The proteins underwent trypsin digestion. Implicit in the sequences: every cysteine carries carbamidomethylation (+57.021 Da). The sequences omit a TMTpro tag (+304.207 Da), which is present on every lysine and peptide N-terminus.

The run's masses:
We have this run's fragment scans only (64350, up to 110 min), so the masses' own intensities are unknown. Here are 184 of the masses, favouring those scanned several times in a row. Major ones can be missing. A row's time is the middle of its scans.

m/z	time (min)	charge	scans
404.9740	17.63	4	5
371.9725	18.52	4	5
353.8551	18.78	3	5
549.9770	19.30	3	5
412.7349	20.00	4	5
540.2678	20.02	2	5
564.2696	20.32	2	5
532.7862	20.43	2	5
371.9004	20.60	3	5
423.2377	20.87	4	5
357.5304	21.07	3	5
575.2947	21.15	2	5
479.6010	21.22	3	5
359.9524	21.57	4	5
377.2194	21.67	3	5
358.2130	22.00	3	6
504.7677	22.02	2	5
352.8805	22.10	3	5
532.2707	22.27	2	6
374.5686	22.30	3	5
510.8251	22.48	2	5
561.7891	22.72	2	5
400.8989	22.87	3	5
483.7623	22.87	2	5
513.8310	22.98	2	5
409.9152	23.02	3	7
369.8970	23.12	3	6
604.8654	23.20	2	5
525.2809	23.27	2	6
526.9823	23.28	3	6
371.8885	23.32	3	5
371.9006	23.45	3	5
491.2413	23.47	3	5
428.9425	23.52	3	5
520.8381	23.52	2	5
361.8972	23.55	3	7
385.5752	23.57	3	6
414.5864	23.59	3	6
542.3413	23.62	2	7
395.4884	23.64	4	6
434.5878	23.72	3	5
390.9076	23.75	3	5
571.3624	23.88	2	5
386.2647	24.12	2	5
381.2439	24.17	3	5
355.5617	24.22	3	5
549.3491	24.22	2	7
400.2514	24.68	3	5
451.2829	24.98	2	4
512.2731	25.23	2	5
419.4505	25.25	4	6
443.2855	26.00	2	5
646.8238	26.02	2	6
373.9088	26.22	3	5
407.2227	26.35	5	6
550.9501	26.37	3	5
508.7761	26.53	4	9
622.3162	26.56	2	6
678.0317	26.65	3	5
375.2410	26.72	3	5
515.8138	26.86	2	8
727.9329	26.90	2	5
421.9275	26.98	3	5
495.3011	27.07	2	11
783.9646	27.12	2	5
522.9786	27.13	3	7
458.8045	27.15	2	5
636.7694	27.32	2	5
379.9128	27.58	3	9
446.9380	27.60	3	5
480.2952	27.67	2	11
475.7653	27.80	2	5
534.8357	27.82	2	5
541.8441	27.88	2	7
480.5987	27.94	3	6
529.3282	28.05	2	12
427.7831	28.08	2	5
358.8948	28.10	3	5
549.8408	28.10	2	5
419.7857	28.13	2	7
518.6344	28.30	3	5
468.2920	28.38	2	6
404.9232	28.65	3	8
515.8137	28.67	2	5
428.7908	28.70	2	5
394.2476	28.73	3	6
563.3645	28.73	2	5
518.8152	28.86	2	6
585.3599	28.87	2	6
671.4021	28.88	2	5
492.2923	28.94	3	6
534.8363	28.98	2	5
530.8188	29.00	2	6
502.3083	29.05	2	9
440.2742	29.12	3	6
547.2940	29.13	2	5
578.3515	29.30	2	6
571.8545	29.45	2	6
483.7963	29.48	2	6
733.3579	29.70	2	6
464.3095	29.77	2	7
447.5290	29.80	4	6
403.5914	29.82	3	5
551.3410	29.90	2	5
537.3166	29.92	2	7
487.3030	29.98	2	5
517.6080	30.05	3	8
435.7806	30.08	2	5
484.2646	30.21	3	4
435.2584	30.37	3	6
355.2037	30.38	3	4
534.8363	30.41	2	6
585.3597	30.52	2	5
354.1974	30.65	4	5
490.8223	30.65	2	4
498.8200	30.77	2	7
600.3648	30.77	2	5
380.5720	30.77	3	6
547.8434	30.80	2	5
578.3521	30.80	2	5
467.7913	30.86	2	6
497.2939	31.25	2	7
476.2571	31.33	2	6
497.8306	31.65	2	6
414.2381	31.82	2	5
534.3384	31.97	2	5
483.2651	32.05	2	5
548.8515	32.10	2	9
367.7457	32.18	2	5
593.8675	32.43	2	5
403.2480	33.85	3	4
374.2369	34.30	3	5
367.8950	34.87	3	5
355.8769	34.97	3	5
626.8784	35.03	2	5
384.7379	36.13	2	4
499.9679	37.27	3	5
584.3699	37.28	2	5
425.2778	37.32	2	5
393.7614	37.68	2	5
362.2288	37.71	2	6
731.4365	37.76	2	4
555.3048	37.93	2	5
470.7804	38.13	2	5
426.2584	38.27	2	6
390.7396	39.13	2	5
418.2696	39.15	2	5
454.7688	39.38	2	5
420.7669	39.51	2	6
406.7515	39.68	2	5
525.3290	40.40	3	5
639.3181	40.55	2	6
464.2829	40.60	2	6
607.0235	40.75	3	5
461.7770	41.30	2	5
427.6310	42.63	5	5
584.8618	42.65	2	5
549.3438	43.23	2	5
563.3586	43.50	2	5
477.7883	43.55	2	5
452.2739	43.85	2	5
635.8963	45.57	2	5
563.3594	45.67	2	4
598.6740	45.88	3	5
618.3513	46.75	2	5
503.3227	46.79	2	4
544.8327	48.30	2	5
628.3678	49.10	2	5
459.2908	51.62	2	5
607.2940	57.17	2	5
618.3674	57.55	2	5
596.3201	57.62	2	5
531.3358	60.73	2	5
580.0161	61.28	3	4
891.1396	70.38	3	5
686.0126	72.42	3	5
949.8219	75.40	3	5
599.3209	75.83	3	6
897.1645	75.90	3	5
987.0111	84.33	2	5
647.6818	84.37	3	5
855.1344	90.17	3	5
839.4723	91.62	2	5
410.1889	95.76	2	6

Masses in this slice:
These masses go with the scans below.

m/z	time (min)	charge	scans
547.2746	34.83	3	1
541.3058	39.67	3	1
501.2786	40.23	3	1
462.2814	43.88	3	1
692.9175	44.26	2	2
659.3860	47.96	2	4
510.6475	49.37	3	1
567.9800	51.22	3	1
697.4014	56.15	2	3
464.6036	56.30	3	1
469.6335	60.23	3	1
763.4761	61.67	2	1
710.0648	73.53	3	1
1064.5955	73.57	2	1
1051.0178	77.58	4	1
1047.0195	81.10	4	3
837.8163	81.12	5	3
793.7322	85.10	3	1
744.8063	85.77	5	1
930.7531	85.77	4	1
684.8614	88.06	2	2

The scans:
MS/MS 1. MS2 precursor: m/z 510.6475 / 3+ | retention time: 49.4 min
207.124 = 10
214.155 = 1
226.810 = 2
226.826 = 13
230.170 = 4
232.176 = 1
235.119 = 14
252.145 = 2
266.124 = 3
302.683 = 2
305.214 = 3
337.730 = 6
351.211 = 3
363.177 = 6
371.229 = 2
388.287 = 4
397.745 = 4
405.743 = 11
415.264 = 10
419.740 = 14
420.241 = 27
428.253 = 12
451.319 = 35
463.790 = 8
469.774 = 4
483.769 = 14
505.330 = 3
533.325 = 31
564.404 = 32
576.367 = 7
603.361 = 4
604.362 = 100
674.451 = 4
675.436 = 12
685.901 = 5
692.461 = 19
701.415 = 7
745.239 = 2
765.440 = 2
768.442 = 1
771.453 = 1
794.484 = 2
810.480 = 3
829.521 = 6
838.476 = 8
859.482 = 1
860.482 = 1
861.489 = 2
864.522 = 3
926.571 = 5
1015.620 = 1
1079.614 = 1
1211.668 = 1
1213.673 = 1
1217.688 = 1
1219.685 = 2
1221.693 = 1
Rank 1: DLAPHQLK
Est. probability: 0.99
Peaks accounted for:
mz,ion
207.124,internal PH-CO
235.119,internal PH
266.124,internal HQ
305.214,whole tag
363.177,internal PHQ
415.264,y4++
419.740,b5++
420.241,b1
451.319,y1
463.790,y5++
483.769,b6++
505.330,a2
533.325,b2
564.404,y2
576.367,a3
604.362,b3
674.451,y3-H2O
675.436,y3-NH3
692.461,y3
701.415,b4
810.480,a5
829.521,y4
838.476,b5
926.571,y5
1079.614,b7

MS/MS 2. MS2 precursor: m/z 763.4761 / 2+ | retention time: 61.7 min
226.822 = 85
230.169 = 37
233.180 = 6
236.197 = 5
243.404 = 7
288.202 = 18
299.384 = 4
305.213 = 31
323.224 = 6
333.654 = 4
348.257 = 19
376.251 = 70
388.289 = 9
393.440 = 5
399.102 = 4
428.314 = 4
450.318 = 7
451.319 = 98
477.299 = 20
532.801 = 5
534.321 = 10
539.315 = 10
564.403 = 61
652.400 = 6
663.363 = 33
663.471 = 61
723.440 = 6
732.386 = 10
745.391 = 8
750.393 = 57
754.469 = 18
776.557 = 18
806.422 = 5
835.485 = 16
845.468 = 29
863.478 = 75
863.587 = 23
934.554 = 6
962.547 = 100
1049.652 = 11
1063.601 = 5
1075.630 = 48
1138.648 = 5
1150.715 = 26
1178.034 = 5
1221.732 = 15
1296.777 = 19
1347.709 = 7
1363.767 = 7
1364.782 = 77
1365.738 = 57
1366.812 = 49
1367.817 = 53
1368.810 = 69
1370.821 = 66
Rank 1: ATGESIVLK
Est. probability: 0.99
Peaks accounted for:
mz,ion
305.213,whole tag
348.257,a1
376.251,b1
451.319,y1
477.299,b2
534.321,b3
564.403,y2
663.363,b4
663.471,y3
732.386,b5-H2O
750.393,b5
754.469,precursor-H2O++
776.557,y4
835.485,a6
845.468,b6-H2O
863.478,b6
863.587,y5
934.554,a7
962.547,b7
1049.652,y7
1075.630,b8

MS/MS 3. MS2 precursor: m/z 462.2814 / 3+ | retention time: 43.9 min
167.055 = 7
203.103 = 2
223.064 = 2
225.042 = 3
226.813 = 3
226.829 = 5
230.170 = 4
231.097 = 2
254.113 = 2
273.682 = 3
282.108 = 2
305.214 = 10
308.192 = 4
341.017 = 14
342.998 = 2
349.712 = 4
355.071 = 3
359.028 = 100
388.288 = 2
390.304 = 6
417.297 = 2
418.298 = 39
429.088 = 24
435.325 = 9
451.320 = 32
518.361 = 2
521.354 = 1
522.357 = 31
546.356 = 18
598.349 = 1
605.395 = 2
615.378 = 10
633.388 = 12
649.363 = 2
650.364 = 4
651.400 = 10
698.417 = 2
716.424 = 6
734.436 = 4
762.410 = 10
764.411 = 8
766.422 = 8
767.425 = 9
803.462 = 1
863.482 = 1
Rank 1: LQSTEAK
Est. probability: 0.99
Peaks accounted for:
mz,ion
203.103,internal TE-CO
231.097,internal TE
305.214,whole tag
390.304,a1
418.298,b1
451.320,y1
518.361,a2
522.357,y2
546.356,b2
605.395,a3
615.378,b3-H2O
633.388,b3
651.400,y3
716.424,b4-H2O
734.436,b4
863.482,b5

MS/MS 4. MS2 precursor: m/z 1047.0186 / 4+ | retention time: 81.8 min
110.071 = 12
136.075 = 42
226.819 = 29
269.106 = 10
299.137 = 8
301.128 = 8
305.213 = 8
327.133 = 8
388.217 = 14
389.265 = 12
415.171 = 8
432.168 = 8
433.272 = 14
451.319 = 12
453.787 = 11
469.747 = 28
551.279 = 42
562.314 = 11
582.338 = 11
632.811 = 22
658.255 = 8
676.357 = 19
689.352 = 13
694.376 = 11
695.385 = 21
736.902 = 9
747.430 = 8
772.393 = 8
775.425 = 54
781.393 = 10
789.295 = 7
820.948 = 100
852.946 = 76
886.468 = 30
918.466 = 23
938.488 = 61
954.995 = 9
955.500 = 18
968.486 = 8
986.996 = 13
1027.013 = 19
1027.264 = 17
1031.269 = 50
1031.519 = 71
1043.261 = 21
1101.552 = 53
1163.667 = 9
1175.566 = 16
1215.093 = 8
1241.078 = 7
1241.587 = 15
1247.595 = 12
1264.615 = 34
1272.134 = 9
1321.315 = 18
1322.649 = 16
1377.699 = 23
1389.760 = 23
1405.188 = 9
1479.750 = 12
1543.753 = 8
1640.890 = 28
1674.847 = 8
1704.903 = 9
Rank 1: QENVYYYITTLNENYHMPAM(ox)PEGAEEGIRK
Est. probability: 0.99
Peaks accounted for:
mz,ion
110.071,immonium H
136.075,immonium Y
269.106,internal HM
299.137,internal YY-CO
301.128,internal YH
305.213,whole tag
327.133,internal YY
389.265,y4++
415.171,internal NYH
432.168,internal YHM
433.272,b1
451.319,y1
453.787,y5++
562.314,b2
582.338,y8++
676.357,b3
695.385,y10++
747.430,a4
775.425,b4
820.948,y13-CH4SO++
852.946,y13++
886.468,y14-CH4SO++
918.466,y14++
938.488,b5
954.995,y15-CH4SO++
955.500,y15-CH4SO++ iso1
986.996,y15++
1101.552,b6
1163.667,y8
1175.566,b16++
1241.078,b17++
1241.587,b17++ iso1
1247.595,b7-NH3
1264.615,b7
1377.699,b8
1389.760,y10
1640.890,y13-CH4SO

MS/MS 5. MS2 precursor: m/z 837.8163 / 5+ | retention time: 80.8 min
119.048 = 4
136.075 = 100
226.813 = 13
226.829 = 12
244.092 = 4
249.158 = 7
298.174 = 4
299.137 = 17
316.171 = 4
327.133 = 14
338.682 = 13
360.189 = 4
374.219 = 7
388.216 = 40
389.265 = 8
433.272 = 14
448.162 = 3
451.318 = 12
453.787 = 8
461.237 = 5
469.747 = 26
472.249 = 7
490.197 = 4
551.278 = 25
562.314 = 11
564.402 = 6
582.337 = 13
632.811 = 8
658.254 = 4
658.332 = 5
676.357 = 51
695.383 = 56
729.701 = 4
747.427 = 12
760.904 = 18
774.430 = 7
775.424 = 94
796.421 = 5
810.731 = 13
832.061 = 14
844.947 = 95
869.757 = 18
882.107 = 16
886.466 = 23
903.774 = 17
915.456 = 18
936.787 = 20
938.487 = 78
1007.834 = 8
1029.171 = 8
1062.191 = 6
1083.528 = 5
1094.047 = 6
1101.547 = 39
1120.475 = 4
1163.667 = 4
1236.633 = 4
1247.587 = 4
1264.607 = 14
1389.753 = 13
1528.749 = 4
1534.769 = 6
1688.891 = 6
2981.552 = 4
The same neutral mass as scan 4, in a different charge state. A modification may sit on another residue here, which would move the fragments between the two sites. The peaks in common include scan 4's b7, y1, y4++, y5++, y8, y8++, y10 and y10++.
Rank 1: QENVYYYITTLNENYHM(ox)PAMPEGAEEGIRK
Est. probability: 0.98
Peaks accounted for:
mz,ion
136.075,immonium Y
244.092,internal EN
299.137,internal YY-CO
327.133,internal YY
389.265,y4++
433.272,b1
448.162,internal YHM(ox)
451.318,y1
453.787,y5++
490.197,internal YYY
562.314,b2
582.337,y8++
658.332,y15+++
676.357,b3
695.383,y10++
747.427,a4
760.904,y11++
775.424,b4
796.421,y12++
844.947,y13++
936.787,y22+++
938.487,b5
1101.547,b6
1163.667,y8
1247.587,b7-NH3
1264.607,b7
1389.753,y10
1688.891,y13

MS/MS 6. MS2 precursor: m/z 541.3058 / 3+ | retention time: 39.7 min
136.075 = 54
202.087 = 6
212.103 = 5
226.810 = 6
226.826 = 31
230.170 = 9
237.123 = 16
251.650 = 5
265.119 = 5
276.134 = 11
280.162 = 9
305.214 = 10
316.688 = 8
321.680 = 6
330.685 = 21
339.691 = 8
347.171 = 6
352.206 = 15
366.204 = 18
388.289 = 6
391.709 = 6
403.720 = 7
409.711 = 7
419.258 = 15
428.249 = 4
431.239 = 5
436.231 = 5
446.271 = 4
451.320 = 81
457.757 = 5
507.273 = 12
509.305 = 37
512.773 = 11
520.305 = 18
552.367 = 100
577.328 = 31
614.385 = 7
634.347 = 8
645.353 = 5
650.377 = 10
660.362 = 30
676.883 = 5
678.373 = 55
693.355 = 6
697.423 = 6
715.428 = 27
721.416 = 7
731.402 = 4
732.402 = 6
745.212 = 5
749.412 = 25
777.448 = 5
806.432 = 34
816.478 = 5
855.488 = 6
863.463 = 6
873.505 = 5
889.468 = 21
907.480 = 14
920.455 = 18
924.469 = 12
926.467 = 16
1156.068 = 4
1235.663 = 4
Rank 1: NTGTAGTYTK
Est. probability: 0.99
Peaks accounted for:
mz,ion
136.075,immonium Y
237.123,internal TY-CO
265.119,internal TY
305.214,whole tag
419.258,b1
428.249,y5-H2O++
451.320,y1
520.305,b2
552.367,y2
577.328,b3
650.377,a4
660.362,b4-H2O
678.373,b4
697.423,y3-H2O
715.428,y3
721.416,a5
731.402,b5-H2O
749.412,b5
806.432,b6
816.478,y4
855.488,y5-H2O
873.505,y5
889.468,b7-H2O
907.480,b7

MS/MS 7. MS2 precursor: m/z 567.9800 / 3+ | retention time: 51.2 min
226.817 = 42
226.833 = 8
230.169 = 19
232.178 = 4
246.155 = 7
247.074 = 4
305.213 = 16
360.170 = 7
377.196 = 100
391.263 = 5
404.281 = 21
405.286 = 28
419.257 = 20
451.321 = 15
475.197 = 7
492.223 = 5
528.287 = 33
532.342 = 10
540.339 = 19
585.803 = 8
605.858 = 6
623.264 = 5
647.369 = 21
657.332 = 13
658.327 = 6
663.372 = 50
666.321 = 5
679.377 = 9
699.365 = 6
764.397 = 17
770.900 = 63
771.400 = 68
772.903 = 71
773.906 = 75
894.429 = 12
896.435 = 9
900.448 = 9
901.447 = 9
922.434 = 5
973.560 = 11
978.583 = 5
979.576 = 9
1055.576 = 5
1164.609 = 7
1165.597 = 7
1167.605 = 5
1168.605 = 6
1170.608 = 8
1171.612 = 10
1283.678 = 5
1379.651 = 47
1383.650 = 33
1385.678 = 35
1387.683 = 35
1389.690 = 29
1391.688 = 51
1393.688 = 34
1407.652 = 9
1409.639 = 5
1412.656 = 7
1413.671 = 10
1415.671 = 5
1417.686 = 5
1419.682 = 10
Rank 1: NIDKMDMAR
Est. probability: 0.99
Peaks accounted for:
mz,ion
246.155,y2
305.213,whole tag
360.170,y3-NH3
377.196,y3
391.263,a1
419.257,b1
475.197,y4-NH3
492.223,y4
528.287,y6++
532.342,b2
540.339,b4++
585.803,y7++
605.858,b5++
623.264,y5
647.369,b3
663.372,b6++
679.377,internal DKM
1055.576,y6
1283.678,y8

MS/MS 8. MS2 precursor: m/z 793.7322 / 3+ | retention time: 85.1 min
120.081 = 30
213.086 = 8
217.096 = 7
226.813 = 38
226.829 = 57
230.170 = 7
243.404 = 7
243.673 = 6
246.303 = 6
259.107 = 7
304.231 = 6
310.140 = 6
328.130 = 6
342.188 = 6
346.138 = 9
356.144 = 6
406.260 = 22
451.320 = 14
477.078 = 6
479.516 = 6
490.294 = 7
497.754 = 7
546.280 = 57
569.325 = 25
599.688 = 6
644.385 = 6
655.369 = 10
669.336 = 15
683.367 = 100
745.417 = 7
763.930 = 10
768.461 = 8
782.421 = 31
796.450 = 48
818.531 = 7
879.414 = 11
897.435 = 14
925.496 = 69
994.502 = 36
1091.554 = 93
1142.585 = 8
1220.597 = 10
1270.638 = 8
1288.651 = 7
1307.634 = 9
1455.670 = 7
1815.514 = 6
Rank 1: TYNLEFSEPPDLYMISR
Est. probability: 0.99
Peaks accounted for:
mz,ion
120.081,immonium F
213.086,internal PD
310.140,internal PPD
406.260,b1
497.754,y8++
546.280,y9++
569.325,b2
655.369,a3
669.336,y5
683.367,b3
768.461,a4
782.421,y6
796.450,b4
925.496,b5
994.502,y8
1091.554,y9
1220.597,y10
1307.634,y11

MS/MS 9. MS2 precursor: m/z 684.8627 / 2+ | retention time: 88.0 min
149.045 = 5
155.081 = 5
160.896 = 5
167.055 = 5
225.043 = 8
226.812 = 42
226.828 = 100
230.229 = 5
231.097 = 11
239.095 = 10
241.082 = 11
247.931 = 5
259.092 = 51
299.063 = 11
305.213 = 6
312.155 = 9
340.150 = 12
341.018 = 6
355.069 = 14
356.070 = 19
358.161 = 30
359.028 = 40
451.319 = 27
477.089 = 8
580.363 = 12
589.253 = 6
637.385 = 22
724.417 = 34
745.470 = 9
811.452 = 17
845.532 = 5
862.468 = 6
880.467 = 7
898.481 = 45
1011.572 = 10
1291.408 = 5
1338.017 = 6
Rank 1: none found

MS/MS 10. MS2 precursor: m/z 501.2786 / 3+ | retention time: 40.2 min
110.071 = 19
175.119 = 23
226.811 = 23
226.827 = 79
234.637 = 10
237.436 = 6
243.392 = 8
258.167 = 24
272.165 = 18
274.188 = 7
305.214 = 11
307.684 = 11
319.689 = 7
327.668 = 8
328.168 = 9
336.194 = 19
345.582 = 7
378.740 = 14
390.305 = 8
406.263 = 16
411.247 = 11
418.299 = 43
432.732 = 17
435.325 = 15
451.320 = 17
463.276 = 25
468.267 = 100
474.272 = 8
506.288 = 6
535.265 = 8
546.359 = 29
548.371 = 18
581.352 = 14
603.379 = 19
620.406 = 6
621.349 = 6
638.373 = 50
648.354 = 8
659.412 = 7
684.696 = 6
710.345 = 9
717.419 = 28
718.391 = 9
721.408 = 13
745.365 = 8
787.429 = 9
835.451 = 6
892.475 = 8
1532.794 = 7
Rank 1: LQGNM(ox)GIGHVR
Est. probability: 0.99
Peaks accounted for:
mz,ion
110.071,immonium H
175.119,y1
234.637,y4++
274.188,y2
305.214,whole tag
319.689,y6++
390.305,a1
411.247,y3
418.299,b1
468.267,y4
546.359,b2
581.352,y5
603.379,b3
621.349,y6-NH3
638.373,y6
717.419,b4
721.408,y7-CH4SO
835.451,y8-CH4SO
892.475,y9-CH4SO

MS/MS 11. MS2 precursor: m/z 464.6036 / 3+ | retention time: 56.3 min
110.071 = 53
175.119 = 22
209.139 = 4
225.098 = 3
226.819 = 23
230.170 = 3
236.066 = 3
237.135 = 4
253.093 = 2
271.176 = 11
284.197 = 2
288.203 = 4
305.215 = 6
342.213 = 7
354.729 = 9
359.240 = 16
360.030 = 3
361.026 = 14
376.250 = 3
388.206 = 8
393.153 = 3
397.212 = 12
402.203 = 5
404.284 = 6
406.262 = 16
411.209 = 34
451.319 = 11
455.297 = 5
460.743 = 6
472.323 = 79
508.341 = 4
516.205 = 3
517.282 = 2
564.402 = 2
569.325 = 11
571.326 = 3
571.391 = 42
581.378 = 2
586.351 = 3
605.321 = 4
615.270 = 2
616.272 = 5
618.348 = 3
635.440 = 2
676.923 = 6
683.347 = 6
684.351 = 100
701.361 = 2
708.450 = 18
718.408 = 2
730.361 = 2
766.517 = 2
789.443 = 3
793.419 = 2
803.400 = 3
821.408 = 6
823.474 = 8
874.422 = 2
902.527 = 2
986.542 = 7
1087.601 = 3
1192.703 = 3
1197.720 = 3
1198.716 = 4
Rank 1: TYDHVLALR
Est. probability: 0.99
Peaks accounted for:
mz,ion
110.071,immonium H
175.119,y1
209.139,internal HV-CO
225.098,internal DH-CO
237.135,internal HV
253.093,internal DH
271.176,y2-NH3
284.197,internal VLA
288.203,y2
305.215,whole tag
342.213,y3-NH3
354.729,y6++
359.240,y3
402.203,b4-H2O++
406.262,b1
411.209,b4++
455.297,y4-NH3
460.743,b5++
472.323,y4
517.282,b6++
569.325,b2
571.391,y5
684.351,b3
708.450,y6
793.419,a4
803.400,b4-H2O
821.408,b4
823.474,y7
986.542,y8

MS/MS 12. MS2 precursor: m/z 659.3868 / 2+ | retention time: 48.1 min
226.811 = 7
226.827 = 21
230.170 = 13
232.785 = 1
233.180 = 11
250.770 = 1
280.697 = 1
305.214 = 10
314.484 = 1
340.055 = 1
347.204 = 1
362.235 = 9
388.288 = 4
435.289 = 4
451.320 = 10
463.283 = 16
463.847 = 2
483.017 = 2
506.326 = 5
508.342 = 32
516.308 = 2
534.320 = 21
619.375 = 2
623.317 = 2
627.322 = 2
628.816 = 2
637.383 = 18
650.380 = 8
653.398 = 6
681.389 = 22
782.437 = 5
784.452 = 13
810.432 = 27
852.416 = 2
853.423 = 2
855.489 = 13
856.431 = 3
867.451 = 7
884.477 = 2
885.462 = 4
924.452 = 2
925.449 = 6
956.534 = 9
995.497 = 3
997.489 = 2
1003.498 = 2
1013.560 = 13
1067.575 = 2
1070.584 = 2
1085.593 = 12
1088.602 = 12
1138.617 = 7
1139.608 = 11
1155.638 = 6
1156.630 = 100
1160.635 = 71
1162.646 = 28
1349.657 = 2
Rank 1: GTAFEGK
Est. probability: 0.99
Peaks accounted for:
mz,ion
305.214,whole tag
362.235,b1
435.289,a2
451.320,y1
463.283,b2
506.326,a3
508.342,y2
516.308,b3-H2O
534.320,b3
619.375,y3-H2O
637.383,y3
650.380,precursor-H2O++
653.398,a4
681.389,b4
782.437,a5
784.452,y4
810.432,b5
855.489,y5
867.451,b6
956.534,y6

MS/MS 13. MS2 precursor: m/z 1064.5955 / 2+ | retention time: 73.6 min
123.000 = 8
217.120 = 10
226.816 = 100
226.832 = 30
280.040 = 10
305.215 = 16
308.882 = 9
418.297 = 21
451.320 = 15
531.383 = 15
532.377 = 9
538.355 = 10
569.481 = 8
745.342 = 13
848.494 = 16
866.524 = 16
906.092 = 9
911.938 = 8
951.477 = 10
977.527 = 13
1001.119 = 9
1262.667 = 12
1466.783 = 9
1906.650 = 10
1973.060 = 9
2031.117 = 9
Rank 1: IIMGEEGIDGGTISK
Est. probability: 0.99
Peaks accounted for:
mz,ion
305.215,whole tag
418.297,b1
451.320,y1
531.383,b2
538.355,y2
848.494,b5
866.524,y6
977.527,b6
1262.667,b9
1466.783,y12

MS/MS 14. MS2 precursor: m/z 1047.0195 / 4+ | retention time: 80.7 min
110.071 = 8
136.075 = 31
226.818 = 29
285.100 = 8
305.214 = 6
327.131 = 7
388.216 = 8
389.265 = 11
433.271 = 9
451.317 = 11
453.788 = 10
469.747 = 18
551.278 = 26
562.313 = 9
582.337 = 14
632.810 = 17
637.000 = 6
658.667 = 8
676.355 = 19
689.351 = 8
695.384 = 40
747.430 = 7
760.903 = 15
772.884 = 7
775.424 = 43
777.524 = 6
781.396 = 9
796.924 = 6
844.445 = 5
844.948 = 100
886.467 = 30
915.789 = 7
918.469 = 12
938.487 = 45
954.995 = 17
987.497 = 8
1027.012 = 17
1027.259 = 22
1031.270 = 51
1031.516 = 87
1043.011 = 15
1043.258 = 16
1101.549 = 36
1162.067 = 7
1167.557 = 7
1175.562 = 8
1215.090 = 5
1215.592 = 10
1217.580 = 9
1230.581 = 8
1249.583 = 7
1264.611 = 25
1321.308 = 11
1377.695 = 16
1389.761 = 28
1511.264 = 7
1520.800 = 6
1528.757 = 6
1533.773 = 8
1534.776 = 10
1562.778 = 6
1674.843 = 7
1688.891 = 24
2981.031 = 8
Same precursor as scan 4. A modification may sit on another residue here, which would move the fragments between the two sites. Shared peaks include that scan's b16++, y1, y4++, y5++, y8++, y10, y10++ and y14++.
Rank 1: QENVYYYITTLNENYHM(ox)PAMPEGAEEGIRK
Est. probability: 0.99
Peaks accounted for:
mz,ion
110.071,immonium H
136.075,immonium Y
285.100,internal HM(ox)
305.214,whole tag
327.131,internal YY
389.265,y4++
433.271,b1
451.317,y1
453.788,y5++
562.313,b2
582.337,y8++
676.355,b3
695.384,y10++
747.430,a4
760.903,y11++
775.424,b4
777.524,y4
844.948,y13++
886.467,y14-CH4SO++
918.469,y14++
938.487,b5
1101.549,b6
1175.562,b16++
1264.611,b7
1377.695,b8
1389.761,y10
1520.800,y11
1688.891,y13

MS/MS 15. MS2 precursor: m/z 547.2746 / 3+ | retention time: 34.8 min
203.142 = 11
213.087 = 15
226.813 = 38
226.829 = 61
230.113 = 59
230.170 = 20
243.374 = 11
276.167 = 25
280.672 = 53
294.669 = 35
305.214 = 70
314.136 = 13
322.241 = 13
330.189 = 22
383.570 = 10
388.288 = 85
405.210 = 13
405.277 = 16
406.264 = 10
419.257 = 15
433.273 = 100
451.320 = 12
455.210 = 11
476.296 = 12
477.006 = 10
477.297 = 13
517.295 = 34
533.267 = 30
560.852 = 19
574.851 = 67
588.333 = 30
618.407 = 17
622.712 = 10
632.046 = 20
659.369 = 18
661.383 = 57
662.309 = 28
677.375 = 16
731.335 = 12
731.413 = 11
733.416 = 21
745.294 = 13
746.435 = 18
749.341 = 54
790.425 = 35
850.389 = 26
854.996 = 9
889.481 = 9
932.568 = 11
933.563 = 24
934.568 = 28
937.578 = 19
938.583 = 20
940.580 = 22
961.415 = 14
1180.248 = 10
Rank 1: QLDETSQ(deam)QETR
Est. probability: 0.95
Peaks accounted for:
mz,ion
276.167,y2
305.214,whole tag
405.210,y3
405.277,a1
433.273,b1
533.267,y4
661.383,b3
662.309,y5
731.335,y6-H2O
749.341,y6
790.425,b4
850.389,y7
961.415,y8-H2O

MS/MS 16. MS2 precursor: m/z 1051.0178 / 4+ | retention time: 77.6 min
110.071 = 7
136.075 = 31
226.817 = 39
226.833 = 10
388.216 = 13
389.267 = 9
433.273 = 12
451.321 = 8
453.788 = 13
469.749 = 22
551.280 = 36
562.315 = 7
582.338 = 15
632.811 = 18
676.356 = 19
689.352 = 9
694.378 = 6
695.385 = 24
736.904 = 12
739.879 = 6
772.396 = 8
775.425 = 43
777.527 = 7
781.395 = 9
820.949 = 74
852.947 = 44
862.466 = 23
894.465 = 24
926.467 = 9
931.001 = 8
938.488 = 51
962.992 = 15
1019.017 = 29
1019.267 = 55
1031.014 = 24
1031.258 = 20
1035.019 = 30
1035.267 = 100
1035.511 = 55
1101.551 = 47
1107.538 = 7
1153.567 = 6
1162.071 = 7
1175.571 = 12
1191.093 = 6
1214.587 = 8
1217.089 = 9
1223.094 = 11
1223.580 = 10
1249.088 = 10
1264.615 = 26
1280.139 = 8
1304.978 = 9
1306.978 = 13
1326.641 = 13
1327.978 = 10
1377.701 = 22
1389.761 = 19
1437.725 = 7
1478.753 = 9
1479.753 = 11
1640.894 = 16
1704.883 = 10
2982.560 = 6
Relative to scan 14, the neutral mass is about 15.99 Da heavier. Recurring here: scan 14's b16++, y1, y4, y4++, y5++, y8++, y10 and y10++. Shifted by that mass, divided by the ion's charge: that scan's y13 to 1704.883, y13++ to 852.947, y14++ to 926.467.
Rank 1: QENVYYYITTLNENYHM(ox)PAM(ox)PEGAEEGIRK
Est. probability: 0.99
Peaks accounted for:
mz,ion
110.071,immonium H
136.075,immonium Y
389.267,y4++
433.273,b1
451.321,y1
453.788,y5++
562.315,b2
582.338,y8++
676.356,b3
695.385,y10++
775.425,b4
777.527,y4
820.949,y13-CH4SO++
852.947,y13++
894.465,y14-CH4SO++
926.467,y14++
938.488,b5
1035.019,precursor-CH4SO++++
1035.267,precursor-CH4SO++++ iso1
1035.511,precursor-CH4SO++++ iso2
1101.551,b6
1175.571,b16++
1249.088,b17++
1264.615,b7
1377.701,b8
1389.761,y10
1478.753,b9
1479.753,b9 iso1
1640.894,y13-CH4SO
1704.883,y13

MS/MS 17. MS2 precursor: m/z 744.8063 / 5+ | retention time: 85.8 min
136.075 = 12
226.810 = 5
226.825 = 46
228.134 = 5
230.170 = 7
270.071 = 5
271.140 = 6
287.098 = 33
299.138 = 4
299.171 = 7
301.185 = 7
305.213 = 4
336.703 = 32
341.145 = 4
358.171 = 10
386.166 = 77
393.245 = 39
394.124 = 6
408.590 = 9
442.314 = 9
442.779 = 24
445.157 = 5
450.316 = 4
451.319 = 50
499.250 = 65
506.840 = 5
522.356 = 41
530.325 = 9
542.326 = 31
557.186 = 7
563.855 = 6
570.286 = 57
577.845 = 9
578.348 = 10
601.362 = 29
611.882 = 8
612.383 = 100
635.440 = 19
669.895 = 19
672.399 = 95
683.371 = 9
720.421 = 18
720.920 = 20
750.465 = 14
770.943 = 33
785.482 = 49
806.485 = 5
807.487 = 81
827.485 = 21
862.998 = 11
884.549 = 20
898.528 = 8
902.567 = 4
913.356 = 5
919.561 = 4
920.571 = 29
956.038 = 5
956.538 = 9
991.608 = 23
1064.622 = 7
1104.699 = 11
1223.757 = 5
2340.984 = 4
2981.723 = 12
Rank 1: GPAAALVQAAYYDDVDAALTTDPNEKK
Est. probability: 0.99
Peaks accounted for:
mz,ion
136.075,immonium Y
271.140,internal QAA
299.171,internal VQA
305.213,whole tag
341.145,internal PNE
394.124,internal YDD
408.590,y5+++
442.314,y2++
445.157,internal DDVD
451.319,y1
506.840,y3++
530.325,b3
557.186,internal YYDD
563.855,y4++
601.362,b4
612.383,y5++
669.895,y6++
672.399,b5
720.421,y7++
720.920,y7++ iso1
770.943,y8++
785.482,b6
827.485,y9++
862.998,y10++
884.549,b7
898.528,y11++
956.038,y12++
956.538,y12++ iso1
1223.757,y5

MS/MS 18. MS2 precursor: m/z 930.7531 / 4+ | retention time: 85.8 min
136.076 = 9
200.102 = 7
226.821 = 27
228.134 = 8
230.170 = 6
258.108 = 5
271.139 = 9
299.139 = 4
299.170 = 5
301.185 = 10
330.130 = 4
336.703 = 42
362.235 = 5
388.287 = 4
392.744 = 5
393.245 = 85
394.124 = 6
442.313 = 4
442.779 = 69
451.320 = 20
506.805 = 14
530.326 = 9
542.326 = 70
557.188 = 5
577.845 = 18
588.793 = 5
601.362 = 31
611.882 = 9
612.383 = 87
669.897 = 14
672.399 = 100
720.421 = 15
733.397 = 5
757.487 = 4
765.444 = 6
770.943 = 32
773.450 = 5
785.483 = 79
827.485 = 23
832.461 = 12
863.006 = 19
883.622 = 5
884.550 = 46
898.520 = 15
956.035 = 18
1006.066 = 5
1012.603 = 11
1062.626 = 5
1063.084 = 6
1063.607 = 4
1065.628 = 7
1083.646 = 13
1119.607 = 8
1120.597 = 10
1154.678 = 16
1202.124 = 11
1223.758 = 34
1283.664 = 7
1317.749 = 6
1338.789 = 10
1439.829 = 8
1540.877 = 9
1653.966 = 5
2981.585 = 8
The same neutral mass as scan 17, at another charge and at about the same time. The peaks in common include scan 17's y5++, y6++, y7++, y8++, y9++, y10++, y11++ and y12++.
Rank 1: GPAAALVQAAYYDDVDAALTTDPNEKK
Est. probability: 0.99
Peaks accounted for:
mz,ion
136.076,immonium Y
200.102,internal QA
228.134,internal VQ
258.108,internal DAA
271.139,internal QAA
299.170,internal VQA
330.130,internal DDV
362.235,b1
394.124,internal YDD
442.313,y2++
451.320,y1
530.326,b3
557.188,internal YYDD
601.362,b4
612.383,y5++
669.897,y6++
672.399,b5
720.421,y7++
757.487,a6
770.943,y8++
773.450,internal PNEK
785.483,b6
827.485,y9++
863.006,y10++
883.622,y2
884.550,b7
898.520,y11++
956.035,y12++
1012.603,b8
1063.084,y14++
1065.628,b9-H2O
1083.646,b9
1120.597,y15++
1154.678,b10
1202.124,y16++
1223.758,y5
1283.664,y17++
1317.749,b11
1338.789,y6
1439.829,y7
1540.877,y8
1653.966,y9

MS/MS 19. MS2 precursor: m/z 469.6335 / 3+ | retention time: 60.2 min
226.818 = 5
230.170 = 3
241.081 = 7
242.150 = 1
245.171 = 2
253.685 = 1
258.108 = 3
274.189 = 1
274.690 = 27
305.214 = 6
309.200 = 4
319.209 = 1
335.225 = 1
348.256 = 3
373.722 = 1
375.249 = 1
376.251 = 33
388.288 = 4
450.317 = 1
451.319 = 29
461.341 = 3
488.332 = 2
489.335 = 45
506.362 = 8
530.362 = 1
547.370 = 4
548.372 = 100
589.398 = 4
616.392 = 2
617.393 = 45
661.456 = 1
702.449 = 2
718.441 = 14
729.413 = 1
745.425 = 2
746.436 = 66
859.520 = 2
Rank 1: ALQEIPK
Est. probability: 0.99
Peaks accounted for:
mz,ion
242.150,internal LQ
258.108,internal QE
274.690,y2++
305.214,whole tag
348.256,a1
376.251,b1
451.319,y1
461.341,a2
489.335,b2
530.362,y2-H2O
548.372,y2
589.398,a3
617.393,b3
661.456,y3
718.441,a4
729.413,b4-NH3
746.436,b4
859.520,b5

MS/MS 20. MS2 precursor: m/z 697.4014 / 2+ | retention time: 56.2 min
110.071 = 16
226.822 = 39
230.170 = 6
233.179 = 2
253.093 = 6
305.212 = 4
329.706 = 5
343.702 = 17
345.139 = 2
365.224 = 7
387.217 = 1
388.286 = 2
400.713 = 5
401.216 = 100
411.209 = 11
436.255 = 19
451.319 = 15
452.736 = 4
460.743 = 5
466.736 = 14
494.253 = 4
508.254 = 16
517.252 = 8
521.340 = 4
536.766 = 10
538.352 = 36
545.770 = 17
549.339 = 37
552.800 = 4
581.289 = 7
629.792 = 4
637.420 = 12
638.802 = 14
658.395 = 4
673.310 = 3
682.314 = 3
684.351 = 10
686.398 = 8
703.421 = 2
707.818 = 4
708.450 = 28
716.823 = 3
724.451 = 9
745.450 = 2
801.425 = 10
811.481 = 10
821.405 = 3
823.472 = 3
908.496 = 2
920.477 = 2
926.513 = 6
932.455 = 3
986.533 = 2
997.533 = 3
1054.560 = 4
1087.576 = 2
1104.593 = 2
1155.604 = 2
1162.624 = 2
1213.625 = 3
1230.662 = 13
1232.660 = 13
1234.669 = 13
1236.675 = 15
Rank 1: TYDHVLALR as its M+2 isotope
Est. probability: 0.50
Peaks accounted for:
mz,ion
110.071,immonium H
305.212,whole tag
411.209,b4++
460.743,b5++
552.800,b7++
684.351,b3
708.450,y6
821.405,b4
823.472,y7
920.477,b5
986.533,y8
1104.593,b7

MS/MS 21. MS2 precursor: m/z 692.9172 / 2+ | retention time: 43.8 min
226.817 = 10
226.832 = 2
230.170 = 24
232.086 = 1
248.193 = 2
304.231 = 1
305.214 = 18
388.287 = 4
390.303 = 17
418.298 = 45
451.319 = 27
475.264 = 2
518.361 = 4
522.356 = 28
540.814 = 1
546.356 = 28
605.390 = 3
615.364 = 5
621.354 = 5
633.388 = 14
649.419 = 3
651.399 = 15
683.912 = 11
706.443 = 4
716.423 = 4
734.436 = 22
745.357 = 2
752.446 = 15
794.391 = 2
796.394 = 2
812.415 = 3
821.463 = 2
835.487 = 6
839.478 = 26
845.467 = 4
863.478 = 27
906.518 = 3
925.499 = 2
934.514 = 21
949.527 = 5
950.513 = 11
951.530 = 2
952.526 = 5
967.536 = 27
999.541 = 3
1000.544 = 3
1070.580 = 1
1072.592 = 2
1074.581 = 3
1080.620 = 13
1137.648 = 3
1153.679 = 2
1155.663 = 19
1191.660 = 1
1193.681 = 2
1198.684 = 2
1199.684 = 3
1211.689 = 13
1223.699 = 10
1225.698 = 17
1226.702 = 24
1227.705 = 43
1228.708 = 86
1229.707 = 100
Same neutral mass as scan 3, at another charge and at about the same time. Shared peaks include scan 3's b1, b2, b3, b4, b5, y1, y2 and y3.
Rank 1: LQSTEAK
Est. probability: 0.99
Peaks accounted for:
mz,ion
305.214,whole tag
390.303,a1
418.298,b1
451.319,y1
475.264,y6-H2O++
518.361,a2
522.356,y2
546.356,b2
605.390,a3
633.388,b3
651.399,y3
683.912,precursor-H2O++
706.443,a4
716.423,b4-H2O
734.436,b4
752.446,y4
821.463,y5-H2O
835.487,a5
839.478,y5
845.467,b5-H2O
863.478,b5
906.518,a6
934.514,b6
949.527,y6-H2O
950.513,y6-NH3
967.536,y6

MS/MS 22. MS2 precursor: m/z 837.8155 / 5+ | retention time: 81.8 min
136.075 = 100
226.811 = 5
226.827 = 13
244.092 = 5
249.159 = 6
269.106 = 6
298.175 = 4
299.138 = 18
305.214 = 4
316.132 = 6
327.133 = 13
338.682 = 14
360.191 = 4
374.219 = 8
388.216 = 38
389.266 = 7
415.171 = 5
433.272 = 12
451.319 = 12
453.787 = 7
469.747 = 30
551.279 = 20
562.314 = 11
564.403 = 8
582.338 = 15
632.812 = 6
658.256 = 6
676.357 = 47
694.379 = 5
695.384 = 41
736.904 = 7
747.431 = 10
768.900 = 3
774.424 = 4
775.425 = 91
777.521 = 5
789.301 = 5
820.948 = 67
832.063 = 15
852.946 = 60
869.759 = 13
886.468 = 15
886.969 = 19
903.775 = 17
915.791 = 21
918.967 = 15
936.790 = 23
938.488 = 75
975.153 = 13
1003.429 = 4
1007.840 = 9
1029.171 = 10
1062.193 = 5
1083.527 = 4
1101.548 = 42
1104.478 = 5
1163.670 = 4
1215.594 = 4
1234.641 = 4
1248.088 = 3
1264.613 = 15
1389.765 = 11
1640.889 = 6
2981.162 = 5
Same precursor as scan 5. A modification may sit on another residue here, which would move the fragments between the two sites. Recurring here: scan 5's y1, y4++, y5++, y8, y8++, y10, y10++ and y22+++.
Rank 1: QENVYYYITTLNENYHMPAM(ox)PEGAEEGIRK
Est. probability: 0.98
Peaks accounted for:
mz,ion
136.075,immonium Y
244.092,internal EN
269.106,internal HM
299.138,internal YY-CO
305.214,whole tag
316.132,internal PAM(ox)
327.133,internal YY
389.266,y4++
415.171,internal NYH
433.272,b1
451.319,y1
453.787,y5++
562.314,b2
582.338,y8++
676.357,b3
695.384,y10++
736.904,y11-CH4SO++
747.431,a4
768.900,y11++
775.425,b4
777.521,y4
820.948,y13-CH4SO++
852.946,y13++
936.790,y22+++
938.488,b5
1101.548,b6
1163.670,y8
1264.613,b7
1389.765,y10
1640.889,y13-CH4SO

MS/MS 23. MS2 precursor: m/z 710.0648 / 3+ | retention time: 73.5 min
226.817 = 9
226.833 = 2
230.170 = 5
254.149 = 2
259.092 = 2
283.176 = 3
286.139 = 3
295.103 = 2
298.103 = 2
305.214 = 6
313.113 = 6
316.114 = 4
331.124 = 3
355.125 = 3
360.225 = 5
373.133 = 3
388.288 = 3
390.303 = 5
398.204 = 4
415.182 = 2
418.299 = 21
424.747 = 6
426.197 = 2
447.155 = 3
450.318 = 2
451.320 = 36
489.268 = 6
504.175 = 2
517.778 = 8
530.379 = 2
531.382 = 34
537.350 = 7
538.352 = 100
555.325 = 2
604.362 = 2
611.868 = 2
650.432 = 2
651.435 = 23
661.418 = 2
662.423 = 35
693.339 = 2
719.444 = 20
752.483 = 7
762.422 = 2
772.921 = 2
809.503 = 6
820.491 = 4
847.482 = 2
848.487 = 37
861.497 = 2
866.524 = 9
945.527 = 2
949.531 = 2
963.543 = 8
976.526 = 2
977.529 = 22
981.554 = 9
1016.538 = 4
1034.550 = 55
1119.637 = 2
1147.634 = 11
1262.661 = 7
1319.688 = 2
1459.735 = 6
The same neutral mass as scan 13, at another charge and at about the same time. Recurring here: scan 13's b1, b2, b5, b6, b9, y1, y2 and y6.
Rank 1: IIMGEEGIDGGTISK
Est. probability: 0.99
Peaks accounted for:
mz,ion
259.092,internal EE
286.139,internal GID
298.103,internal GEE-H2O
305.214,whole tag
316.114,internal GEE
331.124,internal DGGT
373.133,internal GEEG
390.303,a1
415.182,internal EGID
418.299,b1
447.155,internal MGEE
451.320,y1
531.382,b2
538.352,y2
651.435,y3
662.423,b3
719.444,b4
752.483,y4
809.503,y5
820.491,a5
848.487,b5
866.524,y6
949.531,a6
963.543,y7-H2O
977.529,b6
981.554,y7
1016.538,b7-H2O
1034.550,b7
1119.637,a8
1147.634,b8
1262.661,b9
1319.688,b10
1459.735,b12-H2O

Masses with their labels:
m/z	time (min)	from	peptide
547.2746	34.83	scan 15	QLDETSQ(deam)QETR
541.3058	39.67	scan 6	NTGTAGTYTK
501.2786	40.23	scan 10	LQGNM(ox)GIGHVR
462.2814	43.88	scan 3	LQSTEAK
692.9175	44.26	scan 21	LQSTEAK
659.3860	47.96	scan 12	GTAFEGK
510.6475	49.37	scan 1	DLAPHQLK
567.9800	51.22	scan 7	NIDKMDMAR
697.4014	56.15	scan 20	TYDHVLALR as its M+2 isotope (only a guess)
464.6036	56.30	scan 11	TYDHVLALR
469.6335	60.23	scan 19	ALQEIPK
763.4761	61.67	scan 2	ATGESIVLK
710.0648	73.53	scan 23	IIMGEEGIDGGTISK
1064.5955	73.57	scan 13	IIMGEEGIDGGTISK
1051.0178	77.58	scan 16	QENVYYYITTLNENYHM(ox)PAM(ox)PEGAEEGIRK
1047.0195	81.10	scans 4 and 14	QENVYYYITTLNENYHM(ox)PAMPEGAEEGIRK
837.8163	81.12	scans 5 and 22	QENVYYYITTLNENYHMPAM(ox)PEGAEEGIRK
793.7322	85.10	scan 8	TYNLEFSEPPDLYMISR
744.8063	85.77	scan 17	GPAAALVQAAYYDDVDAALTTDPNEKK
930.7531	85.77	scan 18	GPAAALVQAAYYDDVDAALTTDPNEKK
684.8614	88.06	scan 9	unlabelled